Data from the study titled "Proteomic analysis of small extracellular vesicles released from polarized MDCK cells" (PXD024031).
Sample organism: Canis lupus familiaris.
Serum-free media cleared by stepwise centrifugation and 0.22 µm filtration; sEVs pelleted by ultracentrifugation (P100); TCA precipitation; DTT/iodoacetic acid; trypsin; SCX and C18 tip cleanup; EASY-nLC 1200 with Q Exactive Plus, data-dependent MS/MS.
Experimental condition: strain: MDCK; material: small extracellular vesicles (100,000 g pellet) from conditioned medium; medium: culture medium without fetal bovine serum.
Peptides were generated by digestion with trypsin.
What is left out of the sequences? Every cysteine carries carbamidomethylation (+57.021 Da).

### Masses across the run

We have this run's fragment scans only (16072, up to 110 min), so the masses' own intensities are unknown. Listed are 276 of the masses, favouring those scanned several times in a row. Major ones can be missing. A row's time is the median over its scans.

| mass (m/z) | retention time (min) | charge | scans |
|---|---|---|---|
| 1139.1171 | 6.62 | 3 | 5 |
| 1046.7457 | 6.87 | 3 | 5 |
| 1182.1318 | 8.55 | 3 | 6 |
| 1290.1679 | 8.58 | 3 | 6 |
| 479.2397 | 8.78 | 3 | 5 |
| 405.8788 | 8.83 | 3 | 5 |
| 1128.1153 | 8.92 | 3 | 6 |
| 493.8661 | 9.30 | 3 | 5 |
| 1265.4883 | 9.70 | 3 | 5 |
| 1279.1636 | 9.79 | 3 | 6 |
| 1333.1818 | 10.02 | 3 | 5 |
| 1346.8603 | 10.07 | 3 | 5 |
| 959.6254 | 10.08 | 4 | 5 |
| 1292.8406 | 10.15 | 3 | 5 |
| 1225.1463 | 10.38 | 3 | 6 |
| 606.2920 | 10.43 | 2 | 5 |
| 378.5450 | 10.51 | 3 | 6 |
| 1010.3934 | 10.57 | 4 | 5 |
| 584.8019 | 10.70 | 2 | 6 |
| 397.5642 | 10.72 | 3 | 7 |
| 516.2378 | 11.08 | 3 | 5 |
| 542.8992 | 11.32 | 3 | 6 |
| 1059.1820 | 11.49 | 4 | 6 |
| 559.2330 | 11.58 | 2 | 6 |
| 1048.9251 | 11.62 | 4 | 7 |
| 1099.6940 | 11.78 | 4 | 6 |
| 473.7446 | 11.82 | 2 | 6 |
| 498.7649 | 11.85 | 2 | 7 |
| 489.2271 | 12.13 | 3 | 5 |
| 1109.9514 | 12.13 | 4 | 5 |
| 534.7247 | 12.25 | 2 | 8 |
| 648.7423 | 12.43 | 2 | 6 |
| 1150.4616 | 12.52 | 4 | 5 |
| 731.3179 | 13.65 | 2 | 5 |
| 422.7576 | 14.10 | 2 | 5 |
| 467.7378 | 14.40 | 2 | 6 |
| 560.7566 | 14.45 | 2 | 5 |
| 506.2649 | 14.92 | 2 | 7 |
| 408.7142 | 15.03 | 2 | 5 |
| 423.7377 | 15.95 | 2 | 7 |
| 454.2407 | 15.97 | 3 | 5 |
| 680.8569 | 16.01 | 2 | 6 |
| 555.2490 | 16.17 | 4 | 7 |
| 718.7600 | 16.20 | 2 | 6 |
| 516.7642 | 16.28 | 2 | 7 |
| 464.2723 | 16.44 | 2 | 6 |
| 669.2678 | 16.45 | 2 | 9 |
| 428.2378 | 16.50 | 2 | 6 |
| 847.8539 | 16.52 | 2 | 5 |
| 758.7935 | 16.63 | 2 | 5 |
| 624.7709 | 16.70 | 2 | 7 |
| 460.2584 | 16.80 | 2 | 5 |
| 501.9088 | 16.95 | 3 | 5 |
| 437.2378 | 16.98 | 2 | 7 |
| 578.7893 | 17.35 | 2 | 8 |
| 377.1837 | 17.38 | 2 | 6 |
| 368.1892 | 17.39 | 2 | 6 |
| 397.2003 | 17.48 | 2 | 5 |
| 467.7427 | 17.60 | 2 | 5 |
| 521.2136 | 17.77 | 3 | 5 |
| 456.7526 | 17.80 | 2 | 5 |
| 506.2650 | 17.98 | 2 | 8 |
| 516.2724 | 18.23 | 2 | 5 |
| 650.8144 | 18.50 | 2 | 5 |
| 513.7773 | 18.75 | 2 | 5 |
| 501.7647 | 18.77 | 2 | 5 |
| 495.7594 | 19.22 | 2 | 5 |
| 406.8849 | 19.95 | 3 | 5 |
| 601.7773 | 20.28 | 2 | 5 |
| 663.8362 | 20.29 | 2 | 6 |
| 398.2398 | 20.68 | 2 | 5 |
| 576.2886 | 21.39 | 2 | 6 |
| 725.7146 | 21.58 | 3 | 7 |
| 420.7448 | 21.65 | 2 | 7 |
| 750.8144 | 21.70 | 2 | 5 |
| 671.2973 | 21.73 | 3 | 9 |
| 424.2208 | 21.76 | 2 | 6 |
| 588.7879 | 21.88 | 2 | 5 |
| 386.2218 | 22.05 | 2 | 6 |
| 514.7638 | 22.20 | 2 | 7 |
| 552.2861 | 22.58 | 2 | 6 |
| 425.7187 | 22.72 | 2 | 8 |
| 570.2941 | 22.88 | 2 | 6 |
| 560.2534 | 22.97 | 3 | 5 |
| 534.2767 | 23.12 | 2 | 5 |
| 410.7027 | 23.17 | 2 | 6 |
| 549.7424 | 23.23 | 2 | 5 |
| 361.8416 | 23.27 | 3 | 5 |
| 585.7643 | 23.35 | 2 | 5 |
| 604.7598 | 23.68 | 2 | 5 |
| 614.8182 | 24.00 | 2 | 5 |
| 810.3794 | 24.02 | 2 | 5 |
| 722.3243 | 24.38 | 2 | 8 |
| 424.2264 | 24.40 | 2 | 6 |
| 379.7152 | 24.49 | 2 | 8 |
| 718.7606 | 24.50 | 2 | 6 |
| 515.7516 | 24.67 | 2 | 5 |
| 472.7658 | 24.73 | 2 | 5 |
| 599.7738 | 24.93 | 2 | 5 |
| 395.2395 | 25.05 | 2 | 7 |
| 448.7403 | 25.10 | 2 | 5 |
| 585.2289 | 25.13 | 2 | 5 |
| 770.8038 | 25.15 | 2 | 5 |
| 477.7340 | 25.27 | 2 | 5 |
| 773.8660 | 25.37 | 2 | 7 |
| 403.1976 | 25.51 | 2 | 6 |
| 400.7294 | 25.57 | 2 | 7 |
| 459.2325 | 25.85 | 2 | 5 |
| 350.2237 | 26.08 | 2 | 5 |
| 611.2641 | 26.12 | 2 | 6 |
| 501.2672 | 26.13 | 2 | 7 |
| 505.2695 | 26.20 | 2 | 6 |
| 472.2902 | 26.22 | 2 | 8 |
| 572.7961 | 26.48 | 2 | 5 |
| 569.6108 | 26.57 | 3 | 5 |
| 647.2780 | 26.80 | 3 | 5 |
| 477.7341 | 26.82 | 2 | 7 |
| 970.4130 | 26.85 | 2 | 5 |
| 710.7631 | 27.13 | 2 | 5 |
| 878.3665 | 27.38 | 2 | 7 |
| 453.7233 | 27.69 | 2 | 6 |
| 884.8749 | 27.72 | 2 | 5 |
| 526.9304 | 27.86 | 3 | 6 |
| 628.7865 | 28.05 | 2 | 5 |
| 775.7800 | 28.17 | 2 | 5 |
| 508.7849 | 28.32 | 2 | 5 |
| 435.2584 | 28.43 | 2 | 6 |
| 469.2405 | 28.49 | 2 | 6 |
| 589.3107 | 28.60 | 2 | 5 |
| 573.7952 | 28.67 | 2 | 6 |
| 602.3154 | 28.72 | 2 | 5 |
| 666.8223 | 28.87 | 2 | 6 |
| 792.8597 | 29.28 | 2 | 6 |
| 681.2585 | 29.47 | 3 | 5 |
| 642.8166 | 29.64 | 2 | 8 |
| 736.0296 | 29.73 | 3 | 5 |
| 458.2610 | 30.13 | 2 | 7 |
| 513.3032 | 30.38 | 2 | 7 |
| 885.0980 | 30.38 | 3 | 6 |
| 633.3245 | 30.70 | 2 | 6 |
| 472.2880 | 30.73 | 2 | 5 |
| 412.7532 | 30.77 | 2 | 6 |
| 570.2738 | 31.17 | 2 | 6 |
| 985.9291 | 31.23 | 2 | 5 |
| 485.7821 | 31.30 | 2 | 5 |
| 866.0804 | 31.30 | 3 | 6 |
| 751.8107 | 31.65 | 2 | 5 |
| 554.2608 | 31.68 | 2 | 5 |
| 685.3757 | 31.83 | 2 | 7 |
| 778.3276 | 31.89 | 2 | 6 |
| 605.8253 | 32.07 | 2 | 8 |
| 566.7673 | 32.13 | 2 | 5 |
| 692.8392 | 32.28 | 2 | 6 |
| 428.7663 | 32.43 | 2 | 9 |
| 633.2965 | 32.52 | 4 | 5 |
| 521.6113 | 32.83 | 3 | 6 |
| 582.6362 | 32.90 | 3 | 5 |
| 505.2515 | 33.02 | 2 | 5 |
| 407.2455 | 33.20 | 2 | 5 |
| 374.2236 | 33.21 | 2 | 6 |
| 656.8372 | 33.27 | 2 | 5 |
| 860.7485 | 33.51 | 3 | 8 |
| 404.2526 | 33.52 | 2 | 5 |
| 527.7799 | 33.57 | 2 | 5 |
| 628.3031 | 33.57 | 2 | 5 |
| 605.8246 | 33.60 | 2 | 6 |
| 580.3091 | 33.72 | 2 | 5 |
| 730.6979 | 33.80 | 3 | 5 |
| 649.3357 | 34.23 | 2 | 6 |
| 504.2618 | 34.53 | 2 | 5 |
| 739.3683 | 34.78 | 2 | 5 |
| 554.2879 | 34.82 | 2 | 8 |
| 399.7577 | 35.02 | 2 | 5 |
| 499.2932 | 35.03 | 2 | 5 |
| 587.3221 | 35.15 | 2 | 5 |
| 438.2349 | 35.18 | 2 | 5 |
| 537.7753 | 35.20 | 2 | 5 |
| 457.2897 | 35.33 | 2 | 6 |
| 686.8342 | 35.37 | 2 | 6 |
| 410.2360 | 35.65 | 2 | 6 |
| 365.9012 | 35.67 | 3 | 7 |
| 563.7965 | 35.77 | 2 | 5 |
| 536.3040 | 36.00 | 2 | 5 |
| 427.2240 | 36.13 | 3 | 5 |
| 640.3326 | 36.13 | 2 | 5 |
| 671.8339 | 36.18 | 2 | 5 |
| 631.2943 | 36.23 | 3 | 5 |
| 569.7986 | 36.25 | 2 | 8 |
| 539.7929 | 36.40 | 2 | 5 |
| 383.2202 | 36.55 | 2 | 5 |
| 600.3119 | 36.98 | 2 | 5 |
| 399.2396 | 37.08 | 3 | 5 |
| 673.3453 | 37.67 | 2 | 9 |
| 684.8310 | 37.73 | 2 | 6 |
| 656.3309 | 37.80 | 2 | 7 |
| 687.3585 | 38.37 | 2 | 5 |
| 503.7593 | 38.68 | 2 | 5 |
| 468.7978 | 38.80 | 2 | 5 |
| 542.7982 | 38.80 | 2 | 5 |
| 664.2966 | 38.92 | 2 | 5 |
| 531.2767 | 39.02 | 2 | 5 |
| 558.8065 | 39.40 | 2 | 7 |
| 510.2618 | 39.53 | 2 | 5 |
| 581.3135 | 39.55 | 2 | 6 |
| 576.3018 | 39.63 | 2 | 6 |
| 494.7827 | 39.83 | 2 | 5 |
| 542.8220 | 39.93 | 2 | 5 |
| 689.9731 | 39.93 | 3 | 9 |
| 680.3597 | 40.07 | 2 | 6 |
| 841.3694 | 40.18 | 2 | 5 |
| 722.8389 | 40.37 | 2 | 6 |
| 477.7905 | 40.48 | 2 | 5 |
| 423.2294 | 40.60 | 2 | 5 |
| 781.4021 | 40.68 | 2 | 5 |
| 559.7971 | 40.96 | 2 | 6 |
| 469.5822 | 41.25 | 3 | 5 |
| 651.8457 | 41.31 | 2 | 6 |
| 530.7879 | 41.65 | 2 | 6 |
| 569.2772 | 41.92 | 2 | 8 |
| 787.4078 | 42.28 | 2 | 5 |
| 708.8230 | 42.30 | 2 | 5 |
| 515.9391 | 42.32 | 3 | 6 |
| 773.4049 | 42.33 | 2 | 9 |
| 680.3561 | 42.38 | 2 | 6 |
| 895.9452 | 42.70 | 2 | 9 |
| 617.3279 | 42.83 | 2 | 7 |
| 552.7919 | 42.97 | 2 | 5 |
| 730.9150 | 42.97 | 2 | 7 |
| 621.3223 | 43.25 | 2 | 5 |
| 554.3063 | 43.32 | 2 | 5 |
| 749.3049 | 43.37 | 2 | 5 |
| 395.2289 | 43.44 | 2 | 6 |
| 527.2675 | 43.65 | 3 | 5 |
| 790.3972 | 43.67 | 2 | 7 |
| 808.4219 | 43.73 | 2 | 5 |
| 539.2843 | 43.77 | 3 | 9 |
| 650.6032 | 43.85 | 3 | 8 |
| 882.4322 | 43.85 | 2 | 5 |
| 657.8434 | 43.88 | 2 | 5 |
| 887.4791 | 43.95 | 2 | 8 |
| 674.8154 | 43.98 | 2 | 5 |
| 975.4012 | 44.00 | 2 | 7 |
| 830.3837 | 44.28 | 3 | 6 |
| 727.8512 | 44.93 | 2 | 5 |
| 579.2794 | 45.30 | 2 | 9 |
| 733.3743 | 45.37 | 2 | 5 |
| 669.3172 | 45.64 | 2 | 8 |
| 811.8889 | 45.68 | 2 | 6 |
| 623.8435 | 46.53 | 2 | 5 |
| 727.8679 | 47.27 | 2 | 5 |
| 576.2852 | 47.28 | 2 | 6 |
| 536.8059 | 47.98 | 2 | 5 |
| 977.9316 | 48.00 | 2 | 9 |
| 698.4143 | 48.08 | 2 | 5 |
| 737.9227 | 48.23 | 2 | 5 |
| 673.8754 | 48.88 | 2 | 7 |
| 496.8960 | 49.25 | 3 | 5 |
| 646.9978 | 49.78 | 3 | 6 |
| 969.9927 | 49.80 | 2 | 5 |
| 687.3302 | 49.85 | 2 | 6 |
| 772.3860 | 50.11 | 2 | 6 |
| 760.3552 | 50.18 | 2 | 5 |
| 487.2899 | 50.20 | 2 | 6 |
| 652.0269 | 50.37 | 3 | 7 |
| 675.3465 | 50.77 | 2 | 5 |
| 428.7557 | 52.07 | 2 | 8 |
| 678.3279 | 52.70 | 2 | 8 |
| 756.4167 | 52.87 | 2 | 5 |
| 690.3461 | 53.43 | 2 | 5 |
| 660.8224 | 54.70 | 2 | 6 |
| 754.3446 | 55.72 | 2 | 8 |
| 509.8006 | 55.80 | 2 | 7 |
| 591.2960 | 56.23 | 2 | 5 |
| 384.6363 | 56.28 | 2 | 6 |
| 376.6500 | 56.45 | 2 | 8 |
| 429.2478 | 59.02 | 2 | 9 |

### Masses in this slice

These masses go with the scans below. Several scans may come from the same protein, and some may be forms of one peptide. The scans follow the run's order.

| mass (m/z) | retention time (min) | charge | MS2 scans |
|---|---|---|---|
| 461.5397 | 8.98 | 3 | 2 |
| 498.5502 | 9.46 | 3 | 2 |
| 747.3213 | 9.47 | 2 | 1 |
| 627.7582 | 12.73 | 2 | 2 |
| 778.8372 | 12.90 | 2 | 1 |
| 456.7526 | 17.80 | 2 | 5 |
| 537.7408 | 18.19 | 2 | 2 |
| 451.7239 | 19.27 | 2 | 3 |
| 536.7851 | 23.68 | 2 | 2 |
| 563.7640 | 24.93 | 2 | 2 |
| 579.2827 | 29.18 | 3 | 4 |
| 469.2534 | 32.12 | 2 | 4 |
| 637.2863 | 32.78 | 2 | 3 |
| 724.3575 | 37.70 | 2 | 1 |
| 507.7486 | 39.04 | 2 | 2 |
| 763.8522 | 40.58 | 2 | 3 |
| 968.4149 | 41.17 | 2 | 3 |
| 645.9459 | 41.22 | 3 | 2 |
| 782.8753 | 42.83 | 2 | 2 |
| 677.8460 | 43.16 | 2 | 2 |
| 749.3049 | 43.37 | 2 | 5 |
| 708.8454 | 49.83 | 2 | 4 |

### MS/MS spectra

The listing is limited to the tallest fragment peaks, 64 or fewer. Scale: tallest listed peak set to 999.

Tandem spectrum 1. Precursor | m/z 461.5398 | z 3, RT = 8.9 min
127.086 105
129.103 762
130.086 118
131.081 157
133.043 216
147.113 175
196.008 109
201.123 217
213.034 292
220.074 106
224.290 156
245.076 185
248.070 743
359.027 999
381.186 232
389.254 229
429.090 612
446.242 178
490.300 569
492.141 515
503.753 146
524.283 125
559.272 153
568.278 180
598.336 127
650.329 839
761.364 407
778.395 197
Ions assigned: 129.103 [y_1-H2O], 130.086 [y_1-NH3], 133.043 [immonium C(cam)], 147.113 [y_1], 220.074 [a_2], 245.076 [internal ED], 248.070 [b_2], 381.186 [y_7-NH3^2], 389.254 [y_4], 446.242 [y_8^2], 490.300 [y_5], 492.141 [b_4], 503.753 [y_9^2], 559.272 [y_10-H2O^2], 568.278 [y_10^2], 650.329 [y_6], 761.364 [y_7-NH3], 778.395 [y_7]
Call: SCEDIQCTGGKK - high

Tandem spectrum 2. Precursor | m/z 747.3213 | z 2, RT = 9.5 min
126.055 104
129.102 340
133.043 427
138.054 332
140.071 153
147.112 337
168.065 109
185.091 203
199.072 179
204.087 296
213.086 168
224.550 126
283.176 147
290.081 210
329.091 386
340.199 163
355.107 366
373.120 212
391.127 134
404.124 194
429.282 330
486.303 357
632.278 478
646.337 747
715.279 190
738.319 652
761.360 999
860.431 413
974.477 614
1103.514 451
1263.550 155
Ions assigned: 129.102 [y_1-H2O], 133.043 [immonium C(cam)], 147.112 [y_1], 213.086 [b_2-H2O], 283.176 [internal PGK], 290.081 [internal CE], 340.199 [internal GPGK], 373.120 [b_3-H2O], 391.127 [b_3], 404.124 [internal CEN], 429.282 [y_4], 486.303 [y_5], 632.278 [y_11^2], 646.337 [y_6], 715.279 [b_6-H2O], 738.319 [precursor-H2O^2], 761.360 [y_7], 860.431 [y_8], 974.477 [y_9], 1103.514 [y_10], 1263.550 [y_11]
Call: ETCENVDCGPGKK - high

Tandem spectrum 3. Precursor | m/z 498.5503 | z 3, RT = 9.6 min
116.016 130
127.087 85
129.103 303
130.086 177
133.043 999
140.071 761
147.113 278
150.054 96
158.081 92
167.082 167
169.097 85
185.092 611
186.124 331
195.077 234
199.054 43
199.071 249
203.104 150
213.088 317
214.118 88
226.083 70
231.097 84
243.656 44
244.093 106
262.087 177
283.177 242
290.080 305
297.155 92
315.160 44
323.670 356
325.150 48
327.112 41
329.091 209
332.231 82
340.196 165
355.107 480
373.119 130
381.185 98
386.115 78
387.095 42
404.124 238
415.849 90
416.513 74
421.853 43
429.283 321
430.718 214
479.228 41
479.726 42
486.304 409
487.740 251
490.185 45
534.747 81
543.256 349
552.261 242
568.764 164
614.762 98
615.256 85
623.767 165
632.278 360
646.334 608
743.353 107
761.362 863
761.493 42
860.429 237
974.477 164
Same neutral mass as scan 2, at another charge and at about the same time. Recurring here: scan 2's y_1, y_4, y_5, y_6, y_7, y_8, y_9 and y_11^2.
Ions assigned: 129.103 [y_1-H2O], 130.086 [y_1-NH3], 133.043 [immonium C(cam)], 147.113 [y_1], 186.124 [internal GK], 203.104 [a_2], 213.088 [b_2-H2O], 214.118 [internal NV], 226.083 [internal EN-H2O], 231.097 [b_2], 243.656 [y_5^2], 244.093 [internal EN], 262.087 [internal TC], 283.177 [internal PGK], 290.080 [internal CE], 315.160 [y_6-NH3^2], 323.670 [y_6^2], 332.231 [y_3], 340.196 [internal GPGK], 373.119 [b_3-H2O], 381.185 [y_7^2], 386.115 [internal CEN-H2O], 404.124 [internal CEN], 421.853 [y_11^3], 429.283 [y_4], 430.718 [y_8^2], 479.228 [y_9-NH3^2], 479.726 [y_9-NH3^2+i], 486.304 [y_5], 487.740 [y_9^2], 543.256 [y_10-H2O^2], 552.261 [y_10^2], 623.767 [y_11-NH3^2], 632.278 [y_11^2], 646.334 [y_6], 743.353 [y_7-H2O], 761.362 [y_7], 860.429 [y_8], 974.477 [y_9]
Call: ETCENVDCGPGKK - high

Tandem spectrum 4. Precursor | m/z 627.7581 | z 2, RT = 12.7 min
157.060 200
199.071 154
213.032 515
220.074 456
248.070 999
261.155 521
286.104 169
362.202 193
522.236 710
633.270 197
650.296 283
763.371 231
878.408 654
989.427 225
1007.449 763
Relative to scan 1, the neutral mass is about 128.10 Da lighter. Shared peaks include that scan's b_2. Shifted by that mass: scan 1's y_4 to 261.155 (y_3 here), y_5 to 362.202 (y_4 here), y_6 to 522.236 (y_5 here), y_7 to 650.296 (y_6 here).
Ions assigned: 220.074 [a_2], 248.070 [b_2], 261.155 [y_3], 362.202 [y_4], 522.236 [y_5], 633.270 [y_6-NH3], 650.296 [y_6], 763.371 [y_7], 878.408 [y_8], 989.427 [y_9-H2O], 1007.449 [y_9]
Call: SCEDIQCTGGK - high

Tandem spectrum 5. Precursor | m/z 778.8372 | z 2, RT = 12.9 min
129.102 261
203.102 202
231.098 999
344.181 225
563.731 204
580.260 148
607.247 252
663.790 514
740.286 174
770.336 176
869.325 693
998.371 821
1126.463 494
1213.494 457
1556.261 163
Ions assigned: 203.102 [a_2], 231.098 [b_2], 344.181 [b_3], 563.731 [y_9^2], 580.260 [y_5], 607.247 [y_10^2], 663.790 [y_11^2], 740.286 [y_6], 770.336 [precursor-NH3^2], 869.325 [y_7], 998.371 [y_8], 1126.463 [y_9], 1213.494 [y_10]
Call: TELSKEECCSTGR - high

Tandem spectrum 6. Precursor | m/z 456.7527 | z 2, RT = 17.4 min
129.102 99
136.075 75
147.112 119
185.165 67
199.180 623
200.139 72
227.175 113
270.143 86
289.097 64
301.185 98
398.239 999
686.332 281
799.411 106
Ions assigned: 129.102 [y_1-H2O], 147.112 [y_1], 199.180 [a_2], 227.175 [b_2], 289.097 [internal CQ], 301.185 [y_3], 398.239 [y_4], 686.332 [y_6], 799.411 [y_7]
Call: ILCQPPGK - high

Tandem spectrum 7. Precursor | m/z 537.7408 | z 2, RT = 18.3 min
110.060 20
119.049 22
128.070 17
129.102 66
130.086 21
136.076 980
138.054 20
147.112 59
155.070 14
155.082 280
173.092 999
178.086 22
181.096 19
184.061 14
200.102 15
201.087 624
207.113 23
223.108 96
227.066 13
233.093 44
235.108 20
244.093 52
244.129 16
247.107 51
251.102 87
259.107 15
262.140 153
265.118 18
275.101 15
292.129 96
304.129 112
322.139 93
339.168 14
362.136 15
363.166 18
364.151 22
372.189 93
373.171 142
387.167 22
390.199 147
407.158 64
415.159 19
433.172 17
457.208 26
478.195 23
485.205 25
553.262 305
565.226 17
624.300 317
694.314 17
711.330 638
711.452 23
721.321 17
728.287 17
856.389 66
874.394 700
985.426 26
Ions assigned: 129.102 [y_1-H2O], 130.086 [y_1-NH3], 136.076 [immonium Y], 147.112 [y_1], 173.092 [a_2], 201.087 [b_2], 207.113 [internal AY-CO], 223.108 [internal YS-CO], 233.093 [internal YS-H2O], 235.108 [internal AY], 244.093 [internal QD], 244.129 [y_2-H2O], 251.102 [internal YS], 262.140 [y_2], 292.129 [internal YQ], 304.129 [internal YSA-H2O], 322.139 [internal YSA], 363.166 [internal AYQ], 364.151 [b_3], 372.189 [y_3-H2O], 373.171 [y_3-NH3], 390.199 [y_3], 407.158 [internal YQD], 433.172 [b_4-H2O], 478.195 [internal AYQD], 485.205 [internal YSAY], 553.262 [y_4], 624.300 [y_5], 711.330 [y_6], 856.389 [y_7-H2O], 874.394 [y_7], 985.426 [y_8-H2O]
Call: AEYSAYQDK - high

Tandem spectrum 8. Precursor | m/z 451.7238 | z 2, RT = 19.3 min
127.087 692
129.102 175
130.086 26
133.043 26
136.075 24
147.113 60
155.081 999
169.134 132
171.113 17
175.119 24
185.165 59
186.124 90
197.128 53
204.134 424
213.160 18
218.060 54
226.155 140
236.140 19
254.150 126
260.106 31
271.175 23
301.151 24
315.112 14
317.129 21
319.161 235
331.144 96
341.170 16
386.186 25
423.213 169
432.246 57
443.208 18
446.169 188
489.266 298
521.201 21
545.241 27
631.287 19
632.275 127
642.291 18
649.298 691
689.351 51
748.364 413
Ions assigned: 127.087 [a_2], 129.102 [y_1-H2O], 130.086 [y_1-NH3], 133.043 [immonium C(cam)], 147.113 [y_1], 155.081 [b_2], 169.134 [internal PV-CO], 171.113 [internal GL], 186.124 [y_2-H2O], 197.128 [internal PV], 204.134 [y_2], 218.060 [internal CG], 226.155 [a_3], 236.140 [b_3-H2O], 254.150 [b_3], 260.106 [internal VC], 301.151 [y_3-H2O], 317.129 [internal VCG], 319.161 [y_3], 331.144 [internal CGL], 423.213 [y_8^2], 432.246 [y_4], 443.208 [precursor-NH3^2], 446.169 [internal CGLD], 489.266 [y_5], 631.287 [y_6-H2O], 632.275 [y_6-NH3], 642.291 [internal PVCGLD], 649.298 [y_6], 748.364 [y_7]
Call: GPVCGLDGK - high

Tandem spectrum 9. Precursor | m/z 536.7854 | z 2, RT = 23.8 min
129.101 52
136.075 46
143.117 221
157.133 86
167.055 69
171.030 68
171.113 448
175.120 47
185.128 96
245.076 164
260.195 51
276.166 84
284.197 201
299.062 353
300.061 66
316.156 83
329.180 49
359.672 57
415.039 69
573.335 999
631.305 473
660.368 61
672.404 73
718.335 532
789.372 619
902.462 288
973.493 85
Ions assigned: 143.117 [a_2], 157.133 [internal AL-CO], 171.113 [b_2], 175.120 [y_1], 185.128 [internal AL], 276.166 [y_2], 284.197 [b_3], 316.156 [y_5^2], 359.672 [y_6^2], 631.305 [y_5], 718.335 [y_6], 789.372 [y_7], 902.462 [y_8], 973.493 [y_9]
Call: VALASPEETR - high

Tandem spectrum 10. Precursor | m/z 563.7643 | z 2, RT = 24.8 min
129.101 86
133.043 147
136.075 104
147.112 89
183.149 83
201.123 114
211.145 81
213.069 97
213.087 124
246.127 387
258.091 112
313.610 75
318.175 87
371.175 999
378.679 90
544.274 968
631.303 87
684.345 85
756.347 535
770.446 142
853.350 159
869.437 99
Ions assigned: 129.101 [y_1-H2O], 133.043 [a_1], 147.112 [y_1], 183.149 [internal PL-CO], 211.145 [internal PL], 213.087 [internal PD], 258.091 [b_2], 318.175 [y_3], 371.175 [b_3], 378.679 [y_7^2], 544.274 [y_5], 756.347 [y_7], 869.437 [y_8]
Call: CPLPDPENGK - high

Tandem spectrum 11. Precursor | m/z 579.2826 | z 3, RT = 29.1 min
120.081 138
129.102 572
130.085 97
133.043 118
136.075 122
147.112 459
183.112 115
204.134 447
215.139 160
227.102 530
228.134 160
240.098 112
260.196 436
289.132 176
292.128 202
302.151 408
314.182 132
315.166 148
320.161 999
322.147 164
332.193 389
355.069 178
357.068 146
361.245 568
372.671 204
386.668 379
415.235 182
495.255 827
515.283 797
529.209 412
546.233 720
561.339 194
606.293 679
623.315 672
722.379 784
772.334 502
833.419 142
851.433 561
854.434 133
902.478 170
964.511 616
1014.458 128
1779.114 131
Ions assigned: 129.102 [y_1-H2O], 130.085 [y_1-NH3], 133.043 [a_1], 136.075 [immonium Y], 147.112 [y_1], 204.134 [y_2], 227.102 [internal PE], 228.134 [internal VQ], 289.132 [b_2], 292.128 [internal QY], 314.182 [y_3-H2O], 315.166 [y_3-NH3], 322.147 [b_5^2], 332.193 [y_3], 386.668 [b_6^2], 495.255 [y_4], 529.209 [b_4-NH3], 546.233 [b_4], 606.293 [y_5-NH3], 623.315 [y_5], 722.379 [y_6], 772.334 [b_6], 833.419 [y_7-H2O], 851.433 [y_7], 964.511 [y_8], 1014.458 [b_8]
Call: CKEQPELEVQYQGK - high

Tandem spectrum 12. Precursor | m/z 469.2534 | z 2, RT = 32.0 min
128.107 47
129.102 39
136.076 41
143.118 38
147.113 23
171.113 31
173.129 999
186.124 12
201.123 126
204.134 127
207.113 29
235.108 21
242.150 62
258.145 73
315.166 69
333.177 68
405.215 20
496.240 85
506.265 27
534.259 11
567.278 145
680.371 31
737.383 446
Ions assigned: 129.102 [y_1-H2O], 136.076 [immonium Y], 143.118 [internal IG-CO], 147.113 [y_1], 171.113 [internal IG], 173.129 [a_2], 186.124 [y_2-H2O], 201.123 [b_2], 204.134 [y_2], 207.113 [internal AY-CO], 235.108 [internal AY], 242.150 [internal GLA], 258.145 [b_3], 315.166 [y_3-H2O], 333.177 [y_3], 405.215 [internal GLAY], 496.240 [y_4], 567.278 [y_5], 737.383 [y_7]
Call: SIGLAYEGK - high

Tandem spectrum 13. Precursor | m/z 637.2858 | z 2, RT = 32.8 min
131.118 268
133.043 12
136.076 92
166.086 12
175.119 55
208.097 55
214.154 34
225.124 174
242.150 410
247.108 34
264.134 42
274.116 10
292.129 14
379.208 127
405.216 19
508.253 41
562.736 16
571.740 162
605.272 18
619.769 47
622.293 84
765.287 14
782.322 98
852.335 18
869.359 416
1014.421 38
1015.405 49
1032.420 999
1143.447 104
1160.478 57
Ions assigned: 133.043 [immonium C(cam)], 136.076 [immonium Y], 175.119 [y_1], 214.154 [a_2], 225.124 [b_2-NH3], 242.150 [b_2], 264.134 [internal QY-CO], 292.129 [internal QY], 379.208 [y_3], 405.216 [b_3], 508.253 [y_4], 571.740 [y_9-H2O^2], 605.272 [y_5-NH3], 622.293 [y_5], 782.322 [y_6], 852.335 [y_7-NH3], 869.359 [y_7], 1032.420 [y_8], 1143.447 [y_9-NH3], 1160.478 [y_9]
Call: IQYSCNEGFR - high

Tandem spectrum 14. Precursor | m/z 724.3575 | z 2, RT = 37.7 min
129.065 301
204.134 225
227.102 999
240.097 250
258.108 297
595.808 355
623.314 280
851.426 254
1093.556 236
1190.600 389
Compared with scan 11, the neutral mass is about 288.13 Da lighter. The peaks in common include that scan's y_2, y_5 and y_7. Shifted by that mass: scan 11's b_4 to 258.108 (b_2 here).
Ions assigned: 204.134 [y_2], 227.102 [internal PE], 240.097 [b_2-H2O], 258.108 [b_2], 595.808 [y_10^2], 623.314 [y_5], 851.426 [y_7], 1093.556 [y_9], 1190.600 [y_10]
Call: EQPELEVQYQGK - fairly high

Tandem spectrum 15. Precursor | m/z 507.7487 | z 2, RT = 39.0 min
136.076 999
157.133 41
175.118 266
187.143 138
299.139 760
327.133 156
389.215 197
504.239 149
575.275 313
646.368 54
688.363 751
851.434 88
Ions assigned: 136.076 [immonium Y], 175.118 [y_1], 299.139 [a_2], 327.133 [b_2], 389.215 [y_3], 504.239 [y_4], 575.275 [y_5], 688.363 [y_6], 851.434 [y_7]
Call: YYLADVDR - high

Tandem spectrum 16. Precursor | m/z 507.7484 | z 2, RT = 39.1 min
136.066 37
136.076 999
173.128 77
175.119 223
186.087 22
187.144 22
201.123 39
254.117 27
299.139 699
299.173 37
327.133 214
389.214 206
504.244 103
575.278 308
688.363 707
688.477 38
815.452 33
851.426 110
The same precursor as scan 15 and at about the same time. The peaks in common include that scan's b_2, y_1, y_3, y_4, y_5, y_6 and y_7.
Ions assigned: 136.076 [immonium Y], 175.119 [y_1], 299.139 [a_2], 327.133 [b_2], 389.214 [y_3], 504.244 [y_4], 575.278 [y_5], 688.363 [y_6], 851.426 [y_7]
Call: YYLADVDR - high

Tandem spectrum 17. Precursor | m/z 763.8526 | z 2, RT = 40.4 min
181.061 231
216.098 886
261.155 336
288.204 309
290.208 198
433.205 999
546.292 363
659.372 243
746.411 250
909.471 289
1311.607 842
Ions assigned: 216.098 [b_2], 261.155 [y_2], 433.205 [y_4], 546.292 [y_5], 659.372 [y_6], 746.411 [y_7], 909.471 [y_8], 1311.607 [y_12]
Call: SQGTDEYSLIGDNK - high

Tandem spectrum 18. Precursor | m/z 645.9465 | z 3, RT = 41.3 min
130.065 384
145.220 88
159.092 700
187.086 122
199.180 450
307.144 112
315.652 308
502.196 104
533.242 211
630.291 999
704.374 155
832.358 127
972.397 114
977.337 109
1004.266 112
Ions assigned: 159.092 [immonium W], 199.180 [a_2], 307.144 [y_2], 315.652 [y_5^2], 533.242 [y_4], 630.291 [y_5], 832.358 [b_8]
Call: LICSGDGEWSSNPPECK - fairly high

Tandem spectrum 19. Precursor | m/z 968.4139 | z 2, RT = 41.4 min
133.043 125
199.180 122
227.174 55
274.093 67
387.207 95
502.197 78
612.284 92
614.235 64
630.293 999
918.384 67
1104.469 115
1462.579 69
Ions assigned: 133.043 [immonium C(cam)], 199.180 [a_2], 227.174 [b_2], 387.207 [b_3], 612.284 [y_5-H2O], 630.293 [y_5], 918.384 [y_8], 1104.469 [y_9], 1462.579 [y_13]
Call: LICSGDGEWSSNPPECK - fairly high

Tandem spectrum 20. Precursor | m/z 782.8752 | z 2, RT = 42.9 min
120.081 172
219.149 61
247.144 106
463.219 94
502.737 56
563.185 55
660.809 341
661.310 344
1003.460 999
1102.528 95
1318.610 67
Ions assigned: 120.081 [immonium F], 219.149 [a_2], 247.144 [b_2], 463.219 [b_4], 1003.460 [y_8], 1102.528 [y_9], 1318.610 [y_11]
Call: VFTDVPSNCQELR - fairly high

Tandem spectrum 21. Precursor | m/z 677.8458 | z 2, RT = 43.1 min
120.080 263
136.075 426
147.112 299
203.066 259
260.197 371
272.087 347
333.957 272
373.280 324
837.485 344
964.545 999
Ions assigned: 136.075 [immonium Y], 147.112 [y_1], 203.066 [b_2], 260.197 [y_2], 272.087 [b_3-H2O], 373.280 [y_3], 964.545 [y_9]
Call: DSSTGANSYVIIK - fairly high

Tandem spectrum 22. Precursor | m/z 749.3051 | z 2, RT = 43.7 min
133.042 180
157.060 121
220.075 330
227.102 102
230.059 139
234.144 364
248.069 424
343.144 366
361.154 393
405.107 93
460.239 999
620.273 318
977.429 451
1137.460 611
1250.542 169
Ions assigned: 133.042 [a_1], 220.075 [a_2], 227.102 [internal PE], 230.059 [b_2-H2O], 234.144 [y_2], 248.069 [b_2], 343.144 [b_3-H2O], 361.154 [b_3], 405.107 [internal CDE], 460.239 [y_4], 620.273 [y_5], 977.429 [y_8], 1137.460 [y_9], 1250.542 [y_10]
Call: CSLCDELCPESK - high

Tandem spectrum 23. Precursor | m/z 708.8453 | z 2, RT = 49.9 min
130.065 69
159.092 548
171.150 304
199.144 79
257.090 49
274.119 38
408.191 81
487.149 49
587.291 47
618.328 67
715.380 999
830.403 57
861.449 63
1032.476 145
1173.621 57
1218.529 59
Ions assigned: 159.092 [immonium W], 171.150 [a_2], 199.144 [b_2], 274.119 [internal WS], 408.191 [y_3], 587.291 [b_5], 618.328 [y_5], 715.380 [y_6], 830.403 [y_7], 1032.476 [y_9], 1218.529 [y_10]
Call: VVWSDDPPLCTK - high

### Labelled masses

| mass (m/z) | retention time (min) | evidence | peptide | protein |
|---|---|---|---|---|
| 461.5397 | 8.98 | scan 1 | SCEDIQCTGGKK | Follistatin (A0A8C0LS88) |
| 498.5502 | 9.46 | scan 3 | ETCENVDCGPGKK | Follistatin (A0A8C0LS88) |
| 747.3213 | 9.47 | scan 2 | ETCENVDCGPGKK | Follistatin (A0A8C0LS88) |
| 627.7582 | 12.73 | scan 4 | SCEDIQCTGGK | Follistatin (A0A8C0LS88) |
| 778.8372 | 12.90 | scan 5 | TELSKEECCSTGR | Follistatin (A0A8C0LS88) |
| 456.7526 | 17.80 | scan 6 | ILCQPPGK | Sushi domain-containing protein (A0A8C0NLI2) |
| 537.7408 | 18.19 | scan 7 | AEYSAYQDK | Sushi domain-containing protein (A0A8C0NLI2) |
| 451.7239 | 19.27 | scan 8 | GPVCGLDGK | Follistatin (A0A8C0LS88) |
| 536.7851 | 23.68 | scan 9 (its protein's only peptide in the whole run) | VALASPEETR | VASN (rests on one peptide) |
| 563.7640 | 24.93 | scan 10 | CPLPDPENGK | Sushi domain-containing protein (A0A8C0NLI2) |
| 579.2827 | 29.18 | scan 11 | CKEQPELEVQYQGK | Follistatin (A0A8C0LS88) |
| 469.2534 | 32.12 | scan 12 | SIGLAYEGK | Follistatin (A0A8C0LS88) |
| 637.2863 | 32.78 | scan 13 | IQYSCNEGFR | Sushi domain-containing protein (A0A8C0NLI2) |
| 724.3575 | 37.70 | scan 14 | EQPELEVQYQGK | Follistatin (A0A8C0LS88) |
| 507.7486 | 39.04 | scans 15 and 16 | YYLADVDR | Guanine nucleotide-binding protein subunit alpha (A0A8C0MP47) |
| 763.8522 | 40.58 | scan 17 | SQGTDEYSLIGDNK | Sushi domain-containing protein (A0A8C0NLI2) |
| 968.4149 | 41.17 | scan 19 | LICSGDGEWSSNPPECK | Sushi domain-containing protein (A0A8C0NLI2) |
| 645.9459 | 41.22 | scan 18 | LICSGDGEWSSNPPECK | Sushi domain-containing protein (A0A8C0NLI2) |
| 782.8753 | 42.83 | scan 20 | VFTDVPSNCQELR | CAPN5 |
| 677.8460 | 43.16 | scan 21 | DSSTGANSYVIIK | CAPN5 |
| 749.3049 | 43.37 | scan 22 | CSLCDELCPESK | Follistatin (A0A8C0LS88) |
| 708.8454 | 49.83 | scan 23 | VVWSDDPPLCTK | Sushi domain-containing protein (A0A8C0NLI2) |

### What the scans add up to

- Scans 1, 2, 3, 4, 5, 8, 11, 12, 14 and 22: 9 peptides of Follistatin (A0A8C0LS88). These scans cover residues 43-55, 88-100, 124-132, 145-158, 225-233, 239-250 and 262-273 of its 339 residues.
- Scans 6, 7, 10, 13, 17, 18, 19 and 23: 7 peptides of Sushi domain-containing protein (A0A8C0NLI2). These scans cover residues 416-425, 444-463, 490-520, 524-533 and 666-674 of its 680 residues.
- Scans 20 and 21: 2 peptides of Calpain-5 (CAPN5, A0A8C0P1B0). These scans cover residues 487-499 and 531-543 of its 640 residues.